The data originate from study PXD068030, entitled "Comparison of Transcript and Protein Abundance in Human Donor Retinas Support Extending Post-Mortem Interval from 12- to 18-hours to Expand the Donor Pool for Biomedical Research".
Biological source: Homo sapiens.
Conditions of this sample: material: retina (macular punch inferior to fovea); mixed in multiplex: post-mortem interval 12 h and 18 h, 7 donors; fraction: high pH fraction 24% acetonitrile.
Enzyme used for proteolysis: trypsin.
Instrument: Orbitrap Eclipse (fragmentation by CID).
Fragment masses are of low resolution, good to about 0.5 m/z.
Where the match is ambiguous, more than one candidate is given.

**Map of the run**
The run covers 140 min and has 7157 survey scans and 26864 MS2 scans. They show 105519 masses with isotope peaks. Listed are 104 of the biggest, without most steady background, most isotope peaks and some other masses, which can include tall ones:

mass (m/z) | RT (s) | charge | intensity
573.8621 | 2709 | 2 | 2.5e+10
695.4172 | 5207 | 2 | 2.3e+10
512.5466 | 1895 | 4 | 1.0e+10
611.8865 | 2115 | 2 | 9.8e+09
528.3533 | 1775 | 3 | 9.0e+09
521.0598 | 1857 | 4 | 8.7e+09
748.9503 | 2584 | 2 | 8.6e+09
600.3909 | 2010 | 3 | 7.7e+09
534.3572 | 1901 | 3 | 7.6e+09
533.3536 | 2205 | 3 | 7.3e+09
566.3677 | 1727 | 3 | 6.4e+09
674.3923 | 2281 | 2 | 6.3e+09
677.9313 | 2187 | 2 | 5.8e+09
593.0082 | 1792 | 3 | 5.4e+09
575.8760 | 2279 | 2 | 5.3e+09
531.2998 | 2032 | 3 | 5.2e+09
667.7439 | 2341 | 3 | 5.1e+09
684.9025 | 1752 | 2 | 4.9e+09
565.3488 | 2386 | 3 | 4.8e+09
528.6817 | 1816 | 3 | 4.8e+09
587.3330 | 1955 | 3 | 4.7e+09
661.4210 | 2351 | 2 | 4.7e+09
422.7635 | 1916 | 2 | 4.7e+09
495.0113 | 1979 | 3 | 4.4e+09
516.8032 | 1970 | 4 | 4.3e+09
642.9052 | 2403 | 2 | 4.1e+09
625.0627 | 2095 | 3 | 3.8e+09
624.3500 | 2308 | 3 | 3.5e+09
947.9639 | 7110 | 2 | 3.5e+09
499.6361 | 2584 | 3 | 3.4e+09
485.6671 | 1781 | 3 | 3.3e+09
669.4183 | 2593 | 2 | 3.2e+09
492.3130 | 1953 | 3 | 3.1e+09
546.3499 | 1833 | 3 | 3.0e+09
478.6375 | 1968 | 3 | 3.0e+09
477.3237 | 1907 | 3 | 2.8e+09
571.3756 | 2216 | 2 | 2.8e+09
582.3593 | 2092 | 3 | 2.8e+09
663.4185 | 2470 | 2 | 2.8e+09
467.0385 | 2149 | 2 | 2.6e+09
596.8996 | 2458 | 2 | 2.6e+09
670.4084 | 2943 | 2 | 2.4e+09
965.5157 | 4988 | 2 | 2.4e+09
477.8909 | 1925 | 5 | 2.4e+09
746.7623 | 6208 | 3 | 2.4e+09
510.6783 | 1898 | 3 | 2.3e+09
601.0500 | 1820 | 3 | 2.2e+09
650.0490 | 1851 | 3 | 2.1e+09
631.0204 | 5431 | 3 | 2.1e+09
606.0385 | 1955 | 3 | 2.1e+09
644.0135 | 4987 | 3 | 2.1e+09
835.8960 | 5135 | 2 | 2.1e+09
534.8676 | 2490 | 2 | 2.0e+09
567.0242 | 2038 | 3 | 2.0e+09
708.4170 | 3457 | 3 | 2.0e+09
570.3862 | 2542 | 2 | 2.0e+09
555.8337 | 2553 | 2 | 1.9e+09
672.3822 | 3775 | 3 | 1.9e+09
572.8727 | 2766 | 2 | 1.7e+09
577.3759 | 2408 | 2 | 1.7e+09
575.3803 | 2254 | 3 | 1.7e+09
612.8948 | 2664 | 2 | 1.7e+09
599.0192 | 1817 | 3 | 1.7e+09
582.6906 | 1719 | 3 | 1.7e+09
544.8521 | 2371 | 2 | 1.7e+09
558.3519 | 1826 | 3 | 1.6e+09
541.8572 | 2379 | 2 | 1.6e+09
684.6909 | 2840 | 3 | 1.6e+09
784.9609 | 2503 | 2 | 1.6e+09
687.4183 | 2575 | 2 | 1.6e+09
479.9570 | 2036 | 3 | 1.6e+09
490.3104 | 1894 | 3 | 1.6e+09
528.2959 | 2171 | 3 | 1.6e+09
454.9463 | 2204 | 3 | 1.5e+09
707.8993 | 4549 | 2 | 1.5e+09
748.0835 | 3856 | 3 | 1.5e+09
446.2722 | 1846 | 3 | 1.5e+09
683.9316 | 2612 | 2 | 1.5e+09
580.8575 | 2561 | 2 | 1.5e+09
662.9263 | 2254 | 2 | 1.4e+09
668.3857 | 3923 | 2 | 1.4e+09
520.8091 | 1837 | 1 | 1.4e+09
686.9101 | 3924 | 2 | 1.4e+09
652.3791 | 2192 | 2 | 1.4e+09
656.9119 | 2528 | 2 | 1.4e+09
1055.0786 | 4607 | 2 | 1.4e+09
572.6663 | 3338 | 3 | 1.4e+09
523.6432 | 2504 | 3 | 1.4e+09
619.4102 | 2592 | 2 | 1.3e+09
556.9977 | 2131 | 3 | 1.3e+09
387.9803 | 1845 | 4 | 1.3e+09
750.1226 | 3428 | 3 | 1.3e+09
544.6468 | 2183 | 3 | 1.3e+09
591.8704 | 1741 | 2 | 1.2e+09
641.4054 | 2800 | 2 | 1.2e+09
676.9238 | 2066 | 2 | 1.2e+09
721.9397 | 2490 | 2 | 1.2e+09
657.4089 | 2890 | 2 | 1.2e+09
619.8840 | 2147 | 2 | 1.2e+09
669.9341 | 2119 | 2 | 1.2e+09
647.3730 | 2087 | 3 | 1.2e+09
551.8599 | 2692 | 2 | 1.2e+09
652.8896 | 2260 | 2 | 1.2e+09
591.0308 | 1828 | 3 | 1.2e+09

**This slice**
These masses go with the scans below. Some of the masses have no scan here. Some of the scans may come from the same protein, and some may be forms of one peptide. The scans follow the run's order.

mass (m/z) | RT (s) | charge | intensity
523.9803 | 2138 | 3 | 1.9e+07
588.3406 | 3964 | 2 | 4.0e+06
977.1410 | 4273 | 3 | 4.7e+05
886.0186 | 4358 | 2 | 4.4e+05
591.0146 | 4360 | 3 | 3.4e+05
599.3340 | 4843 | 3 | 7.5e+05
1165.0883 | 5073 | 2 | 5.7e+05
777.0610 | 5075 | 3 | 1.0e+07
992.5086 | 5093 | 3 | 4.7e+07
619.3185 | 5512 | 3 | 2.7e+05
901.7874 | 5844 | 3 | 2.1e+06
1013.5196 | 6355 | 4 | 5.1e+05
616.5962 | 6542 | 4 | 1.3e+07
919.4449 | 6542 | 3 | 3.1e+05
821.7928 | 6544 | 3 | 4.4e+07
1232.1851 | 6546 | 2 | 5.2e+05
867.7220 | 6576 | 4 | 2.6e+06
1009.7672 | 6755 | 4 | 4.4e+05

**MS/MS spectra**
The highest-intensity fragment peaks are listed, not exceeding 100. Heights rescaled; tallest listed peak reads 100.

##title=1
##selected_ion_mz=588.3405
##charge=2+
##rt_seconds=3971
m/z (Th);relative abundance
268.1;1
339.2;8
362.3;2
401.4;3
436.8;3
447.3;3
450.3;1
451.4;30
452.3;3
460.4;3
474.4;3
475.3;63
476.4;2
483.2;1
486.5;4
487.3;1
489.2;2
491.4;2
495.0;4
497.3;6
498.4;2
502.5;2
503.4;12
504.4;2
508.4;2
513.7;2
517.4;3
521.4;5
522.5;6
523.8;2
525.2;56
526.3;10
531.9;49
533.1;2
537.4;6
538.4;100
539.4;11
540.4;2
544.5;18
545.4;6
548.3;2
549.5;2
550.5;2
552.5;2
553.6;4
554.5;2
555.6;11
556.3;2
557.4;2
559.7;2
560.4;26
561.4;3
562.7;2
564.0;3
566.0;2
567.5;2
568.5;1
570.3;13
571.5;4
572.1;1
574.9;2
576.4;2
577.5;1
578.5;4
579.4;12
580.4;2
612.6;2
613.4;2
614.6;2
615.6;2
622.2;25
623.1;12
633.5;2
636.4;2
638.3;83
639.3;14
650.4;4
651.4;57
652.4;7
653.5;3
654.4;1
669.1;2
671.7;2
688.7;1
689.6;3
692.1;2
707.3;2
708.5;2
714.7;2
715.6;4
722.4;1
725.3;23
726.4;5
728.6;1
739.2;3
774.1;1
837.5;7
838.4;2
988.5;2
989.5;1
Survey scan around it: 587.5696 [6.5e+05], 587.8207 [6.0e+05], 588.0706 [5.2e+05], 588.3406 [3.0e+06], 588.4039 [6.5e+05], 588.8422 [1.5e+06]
Putative peptide: [+42.0106]-AGPAWISK[+304.2071] [firm]
Marked peaks: 538.4: y2 | 638.3: b6 | 651.4: y3 | 525.2: b5 | 531.9: y7²⁺ | 451.4: y1 | 725.3: b7 | 639.3: b6 13C | 579.4: parent-H2O²⁺ | 503.4: y6²⁺ | 539.4: y2 13C | 526.3: b5 13C | 339.2: b4 | 652.4: y3 13C | 837.5: y4 | 726.4: b7 13C | 452.3: y1 13C | 707.3: b7-H2O | 838.4: y4 13C

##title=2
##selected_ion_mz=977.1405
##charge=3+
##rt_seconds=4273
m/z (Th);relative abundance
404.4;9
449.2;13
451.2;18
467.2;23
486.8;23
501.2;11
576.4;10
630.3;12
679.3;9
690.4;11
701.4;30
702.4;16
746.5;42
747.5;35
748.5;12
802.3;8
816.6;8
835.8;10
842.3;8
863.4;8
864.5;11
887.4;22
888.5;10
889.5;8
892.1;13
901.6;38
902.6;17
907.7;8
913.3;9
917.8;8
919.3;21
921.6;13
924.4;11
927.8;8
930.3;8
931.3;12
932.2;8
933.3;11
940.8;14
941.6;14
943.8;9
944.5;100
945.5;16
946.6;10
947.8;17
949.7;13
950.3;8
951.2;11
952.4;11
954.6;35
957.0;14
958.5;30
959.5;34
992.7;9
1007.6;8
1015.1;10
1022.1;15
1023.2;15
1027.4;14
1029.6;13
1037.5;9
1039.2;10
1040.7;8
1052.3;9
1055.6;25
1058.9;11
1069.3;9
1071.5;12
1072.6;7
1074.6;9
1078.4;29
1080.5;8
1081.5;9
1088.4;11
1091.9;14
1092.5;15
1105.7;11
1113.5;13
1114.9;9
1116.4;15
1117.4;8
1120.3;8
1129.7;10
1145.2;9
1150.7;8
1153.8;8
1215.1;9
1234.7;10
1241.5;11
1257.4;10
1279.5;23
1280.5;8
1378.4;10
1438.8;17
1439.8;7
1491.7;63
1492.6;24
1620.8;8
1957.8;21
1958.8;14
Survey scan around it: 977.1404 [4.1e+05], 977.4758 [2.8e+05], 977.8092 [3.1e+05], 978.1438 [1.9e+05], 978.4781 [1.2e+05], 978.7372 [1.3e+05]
Putative peptide: [+304.2071]-VATGGGPGAPPGSQPDYSAAWAEYYR [firm]
Marked peaks: 944.5: a9 | 1491.7: y12 | 746.5: y12²⁺ | 901.6: b8 | 954.6: b9-H2O | 958.5: y7 | 701.4: y5 | 1492.6: y12 13C | 1279.5: y10 | 887.4: y6 | 1957.8: y17 | 1438.8: b14 | 902.6: b8 13C | 702.4: y5 13C | 1022.1: b20²⁺ | 1116.4: y9 | 1091.9: y20²⁺ | 1958.8: y17 13C | 1029.6: y8 | 630.3: y4 | 931.3: y16²⁺ | 690.4: b5 | 501.2: y3 | 951.2: b18²⁺ | 576.4: b3 | 888.5: y6 13C | 1378.4: b25²⁺ | 1015.1: y18²⁺ | 404.4: b1 | 1215.1: b23²⁺ | 1150.7: b22²⁺ | 1280.5: y10 13C | 907.7: b17²⁺ | 1117.4: y9 13C | 1439.8: b14 13C

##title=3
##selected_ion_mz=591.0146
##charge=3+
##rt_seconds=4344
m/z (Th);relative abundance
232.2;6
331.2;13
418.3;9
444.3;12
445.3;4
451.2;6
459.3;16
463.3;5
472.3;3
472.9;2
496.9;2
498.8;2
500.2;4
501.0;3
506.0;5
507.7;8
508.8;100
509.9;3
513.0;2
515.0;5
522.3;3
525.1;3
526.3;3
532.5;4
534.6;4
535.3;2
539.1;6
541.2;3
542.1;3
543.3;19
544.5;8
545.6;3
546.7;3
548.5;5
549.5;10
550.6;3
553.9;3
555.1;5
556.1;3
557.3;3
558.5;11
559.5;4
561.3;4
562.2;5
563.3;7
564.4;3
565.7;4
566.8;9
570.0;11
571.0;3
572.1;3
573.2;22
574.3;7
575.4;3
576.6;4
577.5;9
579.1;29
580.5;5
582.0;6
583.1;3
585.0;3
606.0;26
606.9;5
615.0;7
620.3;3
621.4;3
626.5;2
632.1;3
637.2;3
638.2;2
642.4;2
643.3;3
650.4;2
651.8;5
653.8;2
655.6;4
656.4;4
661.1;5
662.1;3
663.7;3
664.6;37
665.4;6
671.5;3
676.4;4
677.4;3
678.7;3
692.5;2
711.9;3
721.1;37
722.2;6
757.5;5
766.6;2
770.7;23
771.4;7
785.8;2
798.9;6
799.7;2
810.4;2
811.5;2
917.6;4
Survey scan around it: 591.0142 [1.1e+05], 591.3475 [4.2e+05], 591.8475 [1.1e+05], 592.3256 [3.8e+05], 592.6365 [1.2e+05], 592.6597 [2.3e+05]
Putative peptide: [+304.2071]-IPPDSEATLVLVGR [good]
Marked peaks: 721.1: b11²⁺ | 664.6: b10²⁺ | 606.0: b9-H2O²⁺ | 770.7: b12²⁺ | 543.3: y5 | 331.2: y3 | 444.3: y4 | 558.5: b8²⁺ | 549.5: b8-H2O²⁺ | 418.3: b1 | 544.5: y5 13C | 232.2: y2 | 757.5: y7 | 445.3: y4 13C

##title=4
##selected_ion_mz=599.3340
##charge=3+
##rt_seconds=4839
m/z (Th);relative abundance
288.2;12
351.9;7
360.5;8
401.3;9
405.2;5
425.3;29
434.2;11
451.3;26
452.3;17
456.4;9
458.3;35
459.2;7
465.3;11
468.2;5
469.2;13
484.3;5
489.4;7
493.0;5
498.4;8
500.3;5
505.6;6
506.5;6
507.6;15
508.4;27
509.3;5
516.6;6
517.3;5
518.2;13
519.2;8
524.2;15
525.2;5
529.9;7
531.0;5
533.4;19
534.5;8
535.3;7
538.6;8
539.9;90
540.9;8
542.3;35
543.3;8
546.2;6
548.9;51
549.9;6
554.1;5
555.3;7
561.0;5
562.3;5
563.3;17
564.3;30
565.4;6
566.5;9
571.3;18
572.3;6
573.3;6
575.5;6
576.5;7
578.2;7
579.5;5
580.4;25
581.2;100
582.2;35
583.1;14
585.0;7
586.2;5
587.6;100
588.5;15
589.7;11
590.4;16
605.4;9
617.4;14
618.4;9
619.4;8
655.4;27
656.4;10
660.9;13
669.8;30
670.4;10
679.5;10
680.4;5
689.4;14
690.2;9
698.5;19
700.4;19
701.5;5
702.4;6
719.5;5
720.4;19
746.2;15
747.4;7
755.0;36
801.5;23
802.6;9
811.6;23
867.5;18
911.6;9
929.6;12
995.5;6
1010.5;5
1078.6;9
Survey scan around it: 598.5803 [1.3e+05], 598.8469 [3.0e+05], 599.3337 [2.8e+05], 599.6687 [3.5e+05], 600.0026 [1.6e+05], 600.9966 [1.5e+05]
Putative peptide: [+304.2071]-AQDTFQTIEGIIR [firm]
Marked peaks: 587.6: y5 | 539.9: b7-H2O²⁺ | 548.9: b7²⁺ | 755.0: b11²⁺ | 458.3: y4 | 669.8: b9²⁺ | 801.5: y7 | 811.6: b12²⁺ | 700.4: y6 | 698.5: b10²⁺ | 720.4: b4 | 867.5: b5 | 588.5: y5 13C | 689.4: b10-H2O²⁺ | 929.6: y8 | 288.2: y2 | 465.3: y8²⁺ | 605.4: b8²⁺ | 802.6: y7 13C | 401.3: y3 | 1078.6: b7-H2O | 498.4: b6²⁺ | 459.2: y4 13C | 995.5: b6 | 701.5: y6 13C

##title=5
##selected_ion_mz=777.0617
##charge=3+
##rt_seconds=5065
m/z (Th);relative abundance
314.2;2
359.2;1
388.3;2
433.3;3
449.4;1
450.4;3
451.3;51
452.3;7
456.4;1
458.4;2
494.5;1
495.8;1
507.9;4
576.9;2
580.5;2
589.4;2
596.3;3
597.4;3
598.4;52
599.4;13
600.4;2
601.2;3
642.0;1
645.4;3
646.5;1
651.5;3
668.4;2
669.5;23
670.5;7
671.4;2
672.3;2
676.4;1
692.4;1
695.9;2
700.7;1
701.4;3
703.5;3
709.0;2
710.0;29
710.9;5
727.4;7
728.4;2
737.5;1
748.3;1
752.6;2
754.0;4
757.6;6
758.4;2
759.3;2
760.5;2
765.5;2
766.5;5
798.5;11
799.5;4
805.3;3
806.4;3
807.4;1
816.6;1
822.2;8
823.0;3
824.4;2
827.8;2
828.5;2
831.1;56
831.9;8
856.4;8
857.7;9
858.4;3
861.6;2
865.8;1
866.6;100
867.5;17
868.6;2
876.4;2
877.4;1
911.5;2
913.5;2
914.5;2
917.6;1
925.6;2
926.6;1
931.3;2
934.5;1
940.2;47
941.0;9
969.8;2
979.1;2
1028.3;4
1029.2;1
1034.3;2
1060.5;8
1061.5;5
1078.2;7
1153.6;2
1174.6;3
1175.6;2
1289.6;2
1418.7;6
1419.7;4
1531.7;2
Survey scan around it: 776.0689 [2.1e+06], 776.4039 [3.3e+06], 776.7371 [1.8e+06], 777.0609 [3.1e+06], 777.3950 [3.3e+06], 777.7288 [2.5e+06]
Putative peptide: [+304.2071]-QYMEGFNDELEAFK[+304.2071] [firm]
Marked peaks: 866.6: b12²⁺ | 831.1: b11²⁺ | 598.4: y2 | 451.3: y1 | 940.2: b13²⁺ | 710.0: b9²⁺ | 669.5: y3 | 599.4: y2 13C | 798.5: y4 | 857.7: b12-H2O²⁺ | 1060.5: b6 | 856.4: b4 | 452.3: y1 13C | 670.5: y3 13C | 727.4: b3 | 1418.7: b9 | 757.6: b10-H2O²⁺ | 766.5: b10²⁺ | 1061.5: b6 13C | 1419.7: b9 13C | 799.5: y4 13C | 645.4: b8²⁺ | 596.3: b2 | 433.3: b1 | 1174.6: b7 | 651.5: y3-H2O | 1175.6: b7 13C | 1289.6: b8 | 728.4: b3 13C

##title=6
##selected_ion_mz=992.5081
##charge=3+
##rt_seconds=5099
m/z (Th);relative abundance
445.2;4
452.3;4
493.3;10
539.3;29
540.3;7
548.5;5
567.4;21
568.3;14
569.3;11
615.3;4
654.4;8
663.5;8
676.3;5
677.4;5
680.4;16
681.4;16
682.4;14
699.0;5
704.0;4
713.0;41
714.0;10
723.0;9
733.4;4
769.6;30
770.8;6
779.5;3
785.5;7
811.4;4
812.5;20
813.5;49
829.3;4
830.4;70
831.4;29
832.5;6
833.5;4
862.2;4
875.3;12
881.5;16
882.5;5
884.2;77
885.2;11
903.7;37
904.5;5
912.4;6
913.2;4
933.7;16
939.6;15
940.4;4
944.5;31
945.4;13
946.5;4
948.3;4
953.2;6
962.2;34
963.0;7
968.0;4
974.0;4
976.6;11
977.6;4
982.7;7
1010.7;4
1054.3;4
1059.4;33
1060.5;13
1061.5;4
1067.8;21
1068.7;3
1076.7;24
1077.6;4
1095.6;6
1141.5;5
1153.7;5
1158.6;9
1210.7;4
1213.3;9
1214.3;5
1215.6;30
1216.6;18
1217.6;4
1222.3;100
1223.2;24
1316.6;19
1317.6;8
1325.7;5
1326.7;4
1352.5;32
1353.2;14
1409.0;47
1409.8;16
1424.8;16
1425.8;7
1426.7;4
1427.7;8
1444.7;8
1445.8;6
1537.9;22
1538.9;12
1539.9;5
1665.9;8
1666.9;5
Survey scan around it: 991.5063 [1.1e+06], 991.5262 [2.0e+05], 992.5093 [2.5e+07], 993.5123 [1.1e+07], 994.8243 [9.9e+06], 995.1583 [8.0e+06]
Putative peptide: unassigned

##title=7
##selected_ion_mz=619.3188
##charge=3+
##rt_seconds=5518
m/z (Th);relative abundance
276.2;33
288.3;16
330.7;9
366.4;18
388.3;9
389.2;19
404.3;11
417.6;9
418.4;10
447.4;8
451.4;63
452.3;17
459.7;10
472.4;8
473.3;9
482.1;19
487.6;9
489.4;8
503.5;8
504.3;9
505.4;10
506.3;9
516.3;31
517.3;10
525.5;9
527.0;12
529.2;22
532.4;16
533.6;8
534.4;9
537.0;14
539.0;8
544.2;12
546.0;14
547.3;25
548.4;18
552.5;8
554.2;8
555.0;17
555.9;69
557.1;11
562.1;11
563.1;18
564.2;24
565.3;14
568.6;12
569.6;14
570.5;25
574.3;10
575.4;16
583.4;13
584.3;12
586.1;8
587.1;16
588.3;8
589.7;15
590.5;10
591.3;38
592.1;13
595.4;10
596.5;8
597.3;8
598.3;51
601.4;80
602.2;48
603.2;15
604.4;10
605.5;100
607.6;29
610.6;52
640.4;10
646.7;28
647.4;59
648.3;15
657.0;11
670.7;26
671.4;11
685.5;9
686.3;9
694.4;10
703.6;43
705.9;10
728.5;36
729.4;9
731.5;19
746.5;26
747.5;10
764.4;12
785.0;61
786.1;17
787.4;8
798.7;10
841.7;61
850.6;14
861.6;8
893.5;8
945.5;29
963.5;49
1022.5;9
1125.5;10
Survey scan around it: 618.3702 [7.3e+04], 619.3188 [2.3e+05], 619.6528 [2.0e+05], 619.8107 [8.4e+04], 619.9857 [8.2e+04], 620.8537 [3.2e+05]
Putative peptide: [+304.2071]-VQQACEM[+15.9949]VMDILR [firm]
Marked peaks: 605.5: b8²⁺ | 555.9: b7²⁺ | 785.0: b11²⁺ | 841.7: b12²⁺ | 647.4: y5 | 963.5: b6 | 728.5: b10²⁺ | 516.3: y4 | 746.5: y6 | 731.5: b4 | 288.3: y2 | 532.4: b2 | 648.3: y5 13C | 404.3: b1 | 1125.5: y9 | 747.5: y6 13C | 517.3: y4 13C | 504.3: a2 | 1022.5: y8 | 447.4: y7²⁺ | 893.5: y7

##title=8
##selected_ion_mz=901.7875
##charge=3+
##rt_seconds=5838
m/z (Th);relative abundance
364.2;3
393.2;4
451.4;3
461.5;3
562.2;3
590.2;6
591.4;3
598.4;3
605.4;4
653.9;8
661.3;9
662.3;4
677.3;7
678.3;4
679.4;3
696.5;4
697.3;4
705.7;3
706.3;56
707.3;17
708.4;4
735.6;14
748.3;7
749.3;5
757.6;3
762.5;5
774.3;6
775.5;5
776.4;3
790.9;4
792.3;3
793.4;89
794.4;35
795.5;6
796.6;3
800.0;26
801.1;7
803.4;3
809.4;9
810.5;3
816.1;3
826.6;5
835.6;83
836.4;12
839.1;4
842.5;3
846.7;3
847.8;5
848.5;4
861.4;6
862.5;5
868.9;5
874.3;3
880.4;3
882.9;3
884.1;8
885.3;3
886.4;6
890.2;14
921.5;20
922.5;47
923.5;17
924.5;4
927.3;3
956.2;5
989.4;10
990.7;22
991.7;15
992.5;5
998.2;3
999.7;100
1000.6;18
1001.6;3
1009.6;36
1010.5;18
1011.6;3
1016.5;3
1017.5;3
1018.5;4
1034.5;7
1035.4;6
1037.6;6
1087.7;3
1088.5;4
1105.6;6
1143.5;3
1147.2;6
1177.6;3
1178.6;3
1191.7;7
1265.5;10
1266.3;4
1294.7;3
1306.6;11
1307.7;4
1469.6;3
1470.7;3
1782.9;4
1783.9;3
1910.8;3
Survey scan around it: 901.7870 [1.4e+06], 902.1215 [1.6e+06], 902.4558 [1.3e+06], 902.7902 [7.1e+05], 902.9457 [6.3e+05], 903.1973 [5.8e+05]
Putative peptide: [+304.2071]-FEDLLSPAEYEALQSPSEAFR [firm]
Marked peaks: 999.7: b15²⁺ | 793.4: y7 | 835.6: b12²⁺ | 706.3: y6 | 922.5: b5 | 1009.6: b6 | 794.4: y7 13C | 800.0: b11²⁺ | 990.7: b15-H2O²⁺ | 921.5: y8 | 1010.5: b6 13C | 923.5: b5 13C | 707.3: y6 13C | 735.6: b10²⁺ | 1306.6: b9 | 1265.5: b20²⁺ | 809.4: b4 | 653.9: b9²⁺ | 1191.7: b19²⁺ | 1034.5: y9 | 1105.6: y10 | 956.2: b14²⁺ | 393.2: y3 | 1307.7: b9 13C | 1782.9: b13 | 1177.6: b8 | 1783.9: b13 13C | 1469.6: b10 | 810.5: b4 13C | 1178.6: b8 13C | 1016.5: y9-H2O | 1470.7: b10 13C

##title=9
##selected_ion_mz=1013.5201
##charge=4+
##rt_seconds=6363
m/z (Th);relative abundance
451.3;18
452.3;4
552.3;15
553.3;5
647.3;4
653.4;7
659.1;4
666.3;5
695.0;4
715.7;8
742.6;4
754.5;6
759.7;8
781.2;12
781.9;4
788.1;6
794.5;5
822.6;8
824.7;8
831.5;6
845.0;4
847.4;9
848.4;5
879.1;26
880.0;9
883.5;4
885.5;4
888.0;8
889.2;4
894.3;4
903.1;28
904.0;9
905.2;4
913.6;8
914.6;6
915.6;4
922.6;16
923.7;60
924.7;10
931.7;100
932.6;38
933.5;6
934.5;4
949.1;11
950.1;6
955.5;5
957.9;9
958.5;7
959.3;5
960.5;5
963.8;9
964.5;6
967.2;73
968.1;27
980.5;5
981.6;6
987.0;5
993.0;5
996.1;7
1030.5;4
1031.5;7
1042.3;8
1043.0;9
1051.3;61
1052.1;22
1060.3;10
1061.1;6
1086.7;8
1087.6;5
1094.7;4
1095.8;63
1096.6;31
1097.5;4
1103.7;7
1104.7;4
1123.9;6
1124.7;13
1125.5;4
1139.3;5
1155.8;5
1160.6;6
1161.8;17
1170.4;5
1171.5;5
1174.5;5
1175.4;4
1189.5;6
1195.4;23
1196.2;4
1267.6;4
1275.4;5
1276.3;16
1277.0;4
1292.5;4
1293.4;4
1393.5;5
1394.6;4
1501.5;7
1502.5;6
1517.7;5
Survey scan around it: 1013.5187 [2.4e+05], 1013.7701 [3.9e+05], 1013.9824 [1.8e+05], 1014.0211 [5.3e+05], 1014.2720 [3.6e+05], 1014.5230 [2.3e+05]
Putative peptide: [+304.2071]-ENVSILAEDLEGSLASSVAGPNSESM[+15.9949]IFETTTK[+304.2071] [firm]
Marked peaks: 931.7: y14²⁺ | 967.2: b16²⁺ | 1095.8: b19²⁺ | 1051.3: b18-H2O²⁺ or y17-H2O²⁺ | 923.7: b15²⁺ | 903.1: y13²⁺ | 1195.4: y20²⁺ | 451.3: y1 | 552.3: y2 | 1060.3: y17²⁺ or b18²⁺ | 847.4: b5 | 1103.7: y18²⁺ | 653.4: y3 | 1031.5: b7 | 754.5: y4 | 1160.6: b8 | 1517.7: b11 | 960.5: b6 | 553.3: y2 13C | 848.4: b5 13C | 1030.5: y6 | 647.3: b3 | 452.3: y1 13C | 883.5: y5 | 1267.6: y22²⁺

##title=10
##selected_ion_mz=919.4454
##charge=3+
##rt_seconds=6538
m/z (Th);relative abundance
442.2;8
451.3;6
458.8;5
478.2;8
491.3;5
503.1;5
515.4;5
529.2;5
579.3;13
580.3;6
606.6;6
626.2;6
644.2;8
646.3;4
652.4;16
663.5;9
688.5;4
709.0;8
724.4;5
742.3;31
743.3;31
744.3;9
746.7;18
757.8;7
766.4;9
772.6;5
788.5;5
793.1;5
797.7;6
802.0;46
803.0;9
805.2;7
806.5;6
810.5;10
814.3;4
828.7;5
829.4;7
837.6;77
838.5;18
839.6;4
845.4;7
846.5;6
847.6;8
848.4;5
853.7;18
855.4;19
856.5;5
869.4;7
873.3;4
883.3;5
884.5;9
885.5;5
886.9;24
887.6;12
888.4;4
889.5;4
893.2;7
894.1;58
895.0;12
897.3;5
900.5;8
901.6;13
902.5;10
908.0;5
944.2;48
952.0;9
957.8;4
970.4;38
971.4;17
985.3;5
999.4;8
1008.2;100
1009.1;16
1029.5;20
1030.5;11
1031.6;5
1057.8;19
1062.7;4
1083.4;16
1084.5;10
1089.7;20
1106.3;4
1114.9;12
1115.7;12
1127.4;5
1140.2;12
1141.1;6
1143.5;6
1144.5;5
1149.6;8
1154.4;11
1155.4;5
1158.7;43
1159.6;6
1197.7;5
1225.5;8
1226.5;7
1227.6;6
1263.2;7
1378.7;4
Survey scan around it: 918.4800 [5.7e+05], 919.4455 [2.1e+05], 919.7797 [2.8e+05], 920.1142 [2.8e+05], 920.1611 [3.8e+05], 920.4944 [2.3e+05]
Putative peptide: [+304.2071]-ADPQEAINC[+57.0215]LN[+0.9840]AAIDIYTDMGR [fair]; [+304.2071]-ADPQEAIN[+0.9840]C[+57.0215]LNAAIDIYTDMGR [speculative]
The site of the modification is ambiguous.
Marked peaks for the first candidate: 1008.2: b16²⁺ | 837.6: b13²⁺ | 894.1: b14²⁺ | 802.0: b12²⁺ | 970.4: y8 | 742.3: y6 | 1029.5: b7 | 1089.7: b17²⁺ | 855.4: y7 | 971.4: y8 13C | 1083.4: y9 | 579.3: y5 | 1140.2: b18²⁺ | 1154.4: y10 | 1030.5: b7 13C | 1084.5: y9 13C | 766.4: b11²⁺ | 709.0: b10²⁺ | 1225.5: y11 | 478.2: y4 | 1226.5: y11 13C | 845.4: b5 | 580.3: y5 13C | 856.5: y7 13C | 1155.4: y10 13C | 491.3: b2

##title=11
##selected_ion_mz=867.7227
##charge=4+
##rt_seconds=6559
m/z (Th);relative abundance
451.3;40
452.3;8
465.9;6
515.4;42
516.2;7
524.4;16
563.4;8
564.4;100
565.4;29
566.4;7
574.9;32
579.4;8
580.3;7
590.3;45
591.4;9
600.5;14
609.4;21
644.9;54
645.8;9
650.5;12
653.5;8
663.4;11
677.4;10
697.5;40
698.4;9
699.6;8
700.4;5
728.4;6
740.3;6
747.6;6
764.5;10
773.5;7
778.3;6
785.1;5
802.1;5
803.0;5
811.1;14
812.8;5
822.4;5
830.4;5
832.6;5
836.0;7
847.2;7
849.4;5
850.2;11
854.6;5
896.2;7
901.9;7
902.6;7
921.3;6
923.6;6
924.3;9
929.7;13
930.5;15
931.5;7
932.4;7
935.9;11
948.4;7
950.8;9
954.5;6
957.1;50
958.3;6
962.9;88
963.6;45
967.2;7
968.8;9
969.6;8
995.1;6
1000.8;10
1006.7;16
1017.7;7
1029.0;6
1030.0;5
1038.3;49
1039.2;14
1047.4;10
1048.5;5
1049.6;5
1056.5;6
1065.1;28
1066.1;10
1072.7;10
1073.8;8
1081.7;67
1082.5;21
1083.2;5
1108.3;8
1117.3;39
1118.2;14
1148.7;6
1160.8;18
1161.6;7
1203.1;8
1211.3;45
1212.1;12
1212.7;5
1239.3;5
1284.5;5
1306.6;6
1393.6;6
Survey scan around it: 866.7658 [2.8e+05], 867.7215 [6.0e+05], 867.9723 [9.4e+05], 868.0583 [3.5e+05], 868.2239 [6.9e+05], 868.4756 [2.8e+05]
Putative peptide: [+304.2071]-GEVPC[+57.0215]TVTSASPLEEATLSELK[+100.0160]TVLK[+304.2071] [fair]
Marked peaks: 564.4: y2 | 1081.7: y16²⁺ | 1038.3: y15²⁺ | 1211.3: y19²⁺ | 590.3: b3 | 697.5: b11²⁺ | 451.3: y1 | 1117.3: y17²⁺ | 565.4: y2 13C | 1065.1: b18-H2O²⁺ | 1160.8: y18²⁺ | 930.5: b6-H2O | 663.4: y3 | 764.5: y4 | 1072.7: y16-H2O²⁺ | 1047.4: b7 | 591.4: b3 13C | 452.3: y1 13C | 1017.7: b17²⁺ | 948.4: b6 | 1148.7: b8 | 1306.6: b10 | 1393.6: b11 | 1048.5: b7 13C

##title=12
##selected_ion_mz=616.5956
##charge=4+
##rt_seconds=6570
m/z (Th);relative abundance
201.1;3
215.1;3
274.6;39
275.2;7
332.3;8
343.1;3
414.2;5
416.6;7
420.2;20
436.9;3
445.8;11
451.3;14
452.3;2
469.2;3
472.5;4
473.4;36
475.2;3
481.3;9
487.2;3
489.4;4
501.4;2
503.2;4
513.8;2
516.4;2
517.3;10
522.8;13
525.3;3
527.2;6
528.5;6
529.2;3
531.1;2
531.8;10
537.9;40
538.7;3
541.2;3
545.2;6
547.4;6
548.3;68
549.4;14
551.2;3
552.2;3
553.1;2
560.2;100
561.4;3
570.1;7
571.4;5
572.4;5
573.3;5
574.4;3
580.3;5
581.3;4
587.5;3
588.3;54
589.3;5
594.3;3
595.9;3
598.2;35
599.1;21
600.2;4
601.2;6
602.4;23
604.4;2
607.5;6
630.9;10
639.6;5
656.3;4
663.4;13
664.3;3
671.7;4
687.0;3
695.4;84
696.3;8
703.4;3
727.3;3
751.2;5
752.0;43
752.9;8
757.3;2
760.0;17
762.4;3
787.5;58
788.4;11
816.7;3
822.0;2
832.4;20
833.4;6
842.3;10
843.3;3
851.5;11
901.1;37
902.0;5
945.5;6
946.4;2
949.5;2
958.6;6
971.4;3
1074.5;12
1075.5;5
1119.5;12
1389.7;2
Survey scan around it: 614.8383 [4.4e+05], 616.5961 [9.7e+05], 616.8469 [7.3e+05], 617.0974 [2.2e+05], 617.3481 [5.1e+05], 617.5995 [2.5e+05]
Putative peptide: [+304.2071]-ALVDELEWEIAQVDPK[+304.2071] [firm]
Marked peaks: 560.2: a3 | 695.4: b9²⁺ or y9²⁺ | 548.3: y2 | 787.5: b11²⁺ | 588.3: b3 | 752.0: b10²⁺ | 537.9: y7²⁺ or b7²⁺ | 274.6: y2²⁺ | 901.1: b13²⁺ | 473.4: b6²⁺ | 602.4: y8²⁺ | 832.4: b5 | 760.0: y10²⁺ | 549.4: y2 13C | 451.3: y1 | 663.4: y3 | 1074.5: b7 or y7 | 445.8: y5²⁺ | 851.5: b12²⁺ | 630.9: b8²⁺ | 842.3: b12-H2O²⁺ | 481.3: y6²⁺ | 833.4: b5 13C | 945.5: b6 | 589.3: b3 13C | 489.4: b2 | 703.4: b4 | 664.3: y3 13C | 762.4: y4 | 452.3: y1 13C | 946.4: b6 13C

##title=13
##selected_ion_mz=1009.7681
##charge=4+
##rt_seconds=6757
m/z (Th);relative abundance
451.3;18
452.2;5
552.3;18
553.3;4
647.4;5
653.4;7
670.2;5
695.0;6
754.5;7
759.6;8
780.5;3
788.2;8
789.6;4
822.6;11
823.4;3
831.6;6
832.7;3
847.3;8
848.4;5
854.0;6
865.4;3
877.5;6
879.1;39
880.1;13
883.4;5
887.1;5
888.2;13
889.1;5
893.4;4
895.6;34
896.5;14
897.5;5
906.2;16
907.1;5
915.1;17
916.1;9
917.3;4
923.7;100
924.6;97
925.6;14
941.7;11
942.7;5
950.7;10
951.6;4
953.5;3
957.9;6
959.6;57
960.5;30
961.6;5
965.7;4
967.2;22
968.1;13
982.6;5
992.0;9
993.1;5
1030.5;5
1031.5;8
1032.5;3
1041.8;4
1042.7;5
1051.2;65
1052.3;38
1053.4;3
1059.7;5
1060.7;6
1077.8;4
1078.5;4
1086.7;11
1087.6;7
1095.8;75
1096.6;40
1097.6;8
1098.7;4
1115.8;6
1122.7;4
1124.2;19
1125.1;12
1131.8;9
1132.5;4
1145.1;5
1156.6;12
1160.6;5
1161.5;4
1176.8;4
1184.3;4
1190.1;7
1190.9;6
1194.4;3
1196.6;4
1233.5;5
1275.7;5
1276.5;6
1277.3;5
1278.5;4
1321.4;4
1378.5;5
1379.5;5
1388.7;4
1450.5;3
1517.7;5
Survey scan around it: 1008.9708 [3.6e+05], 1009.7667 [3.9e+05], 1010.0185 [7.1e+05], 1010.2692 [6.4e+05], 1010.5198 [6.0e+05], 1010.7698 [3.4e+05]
Relative to scan 9, the neutral mass is about 15.01 Da lighter. Recurring here: that scan's b11, b16²⁺, y1, y2, y3, y4, y5 and y6. Moved by the same mass, divided by the ion's charge: that scan's y13²⁺ to 895.6.
Putative peptide: [+304.2071]-ENVSILAEDLEGSLASSVAGPN[+0.9840]SESMIFETTTK[+304.2071] [good]
Marked peaks: 923.7: b15²⁺ or y14²⁺ | 1095.8: b19²⁺ or y18²⁺ | 1051.2: b18-H2O²⁺ | 959.6: y15²⁺ | 895.6: y13²⁺ | 967.2: b16²⁺ | 1124.2: b20²⁺ | 552.3: y2 | 451.3: y1 | 888.2: b14²⁺ | 1086.7: b19-H2O²⁺ | 1131.8: y19²⁺ | 847.3: b5 | 1031.5: b7 | 653.4: y3 | 754.5: y4 | 883.4: y5 | 1275.7: b9 | 1160.6: b8 | 647.4: b3 | 1030.5: y6 | 1517.7: b11 | 452.2: y1 13C | 848.4: b5 13C | 553.3: y2 13C | 1161.5: b8 13C | 1388.7: b10 | 1032.5: b7 13C

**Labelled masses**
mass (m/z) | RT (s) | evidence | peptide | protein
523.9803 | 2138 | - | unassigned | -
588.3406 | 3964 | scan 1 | [+42.0106]-AGPAWISK[+304.2071] | IDH3A
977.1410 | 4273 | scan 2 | [+304.2071]-VATGGGPGAPPGSQPDYSAAWAEYYR | KHSRP
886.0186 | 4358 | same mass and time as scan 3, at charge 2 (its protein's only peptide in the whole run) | [+304.2071]-IPPDSEATLVLVGR | SLC4A1 (rests on one peptide)
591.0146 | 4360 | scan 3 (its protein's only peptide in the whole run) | [+304.2071]-IPPDSEATLVLVGR | SLC4A1 (rests on one peptide)
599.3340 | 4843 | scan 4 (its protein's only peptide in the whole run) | [+304.2071]-AQDTFQTIEGIIR | SMG1 (rests on one peptide)
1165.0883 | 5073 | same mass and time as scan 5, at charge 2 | [+304.2071]-QYMEGFNDELEAFK[+304.2071] | CDC37
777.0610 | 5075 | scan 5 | [+304.2071]-QYMEGFNDELEAFK[+304.2071] | CDC37
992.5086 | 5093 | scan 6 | unassigned | -
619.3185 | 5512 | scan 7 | [+304.2071]-VQQACEM[+15.9949]VMDILR | KHSRP
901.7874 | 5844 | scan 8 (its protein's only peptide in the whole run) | [+304.2071]-FEDLLSPAEYEALQSPSEAFR | POLR1E (rests on one peptide)
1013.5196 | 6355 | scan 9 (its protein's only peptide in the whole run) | [+304.2071]-ENVSILAEDLEGSLASSVAGPNSESM[+15.9949]IFETTTK[+304.2071] | NUP133 (rests on one peptide)
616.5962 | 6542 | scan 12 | [+304.2071]-ALVDELEWEIAQVDPK[+304.2071] | CNPY2
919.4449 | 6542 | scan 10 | [+304.2071]-ADPQEAINC[+57.0215]LN[+0.9840]AAIDIYTDMGR (site uncertain) | NAPB
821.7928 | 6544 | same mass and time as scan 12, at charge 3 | [+304.2071]-ALVDELEWEIAQVDPK[+304.2071] | CNPY2
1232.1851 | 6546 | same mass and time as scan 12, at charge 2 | [+304.2071]-ALVDELEWEIAQVDPK[+304.2071] | CNPY2
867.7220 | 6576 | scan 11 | [+304.2071]-GEVPC[+57.0215]TVTSASPLEEATLSELK[+100.0160]TVLK[+304.2071] (uncertain) | ATP5PO, if the peptide is right
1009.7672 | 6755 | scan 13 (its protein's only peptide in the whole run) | [+304.2071]-ENVSILAEDLEGSLASSVAGPN[+0.9840]SESMIFETTTK[+304.2071] | NUP133 (rests on one peptide)

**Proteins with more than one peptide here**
- Scans 2 and 7: 2 peptides of Far upstream element-binding protein 2 (KHSRP, Q92945). These scans cover residues 292-304 and 658-683 of its 711 residues.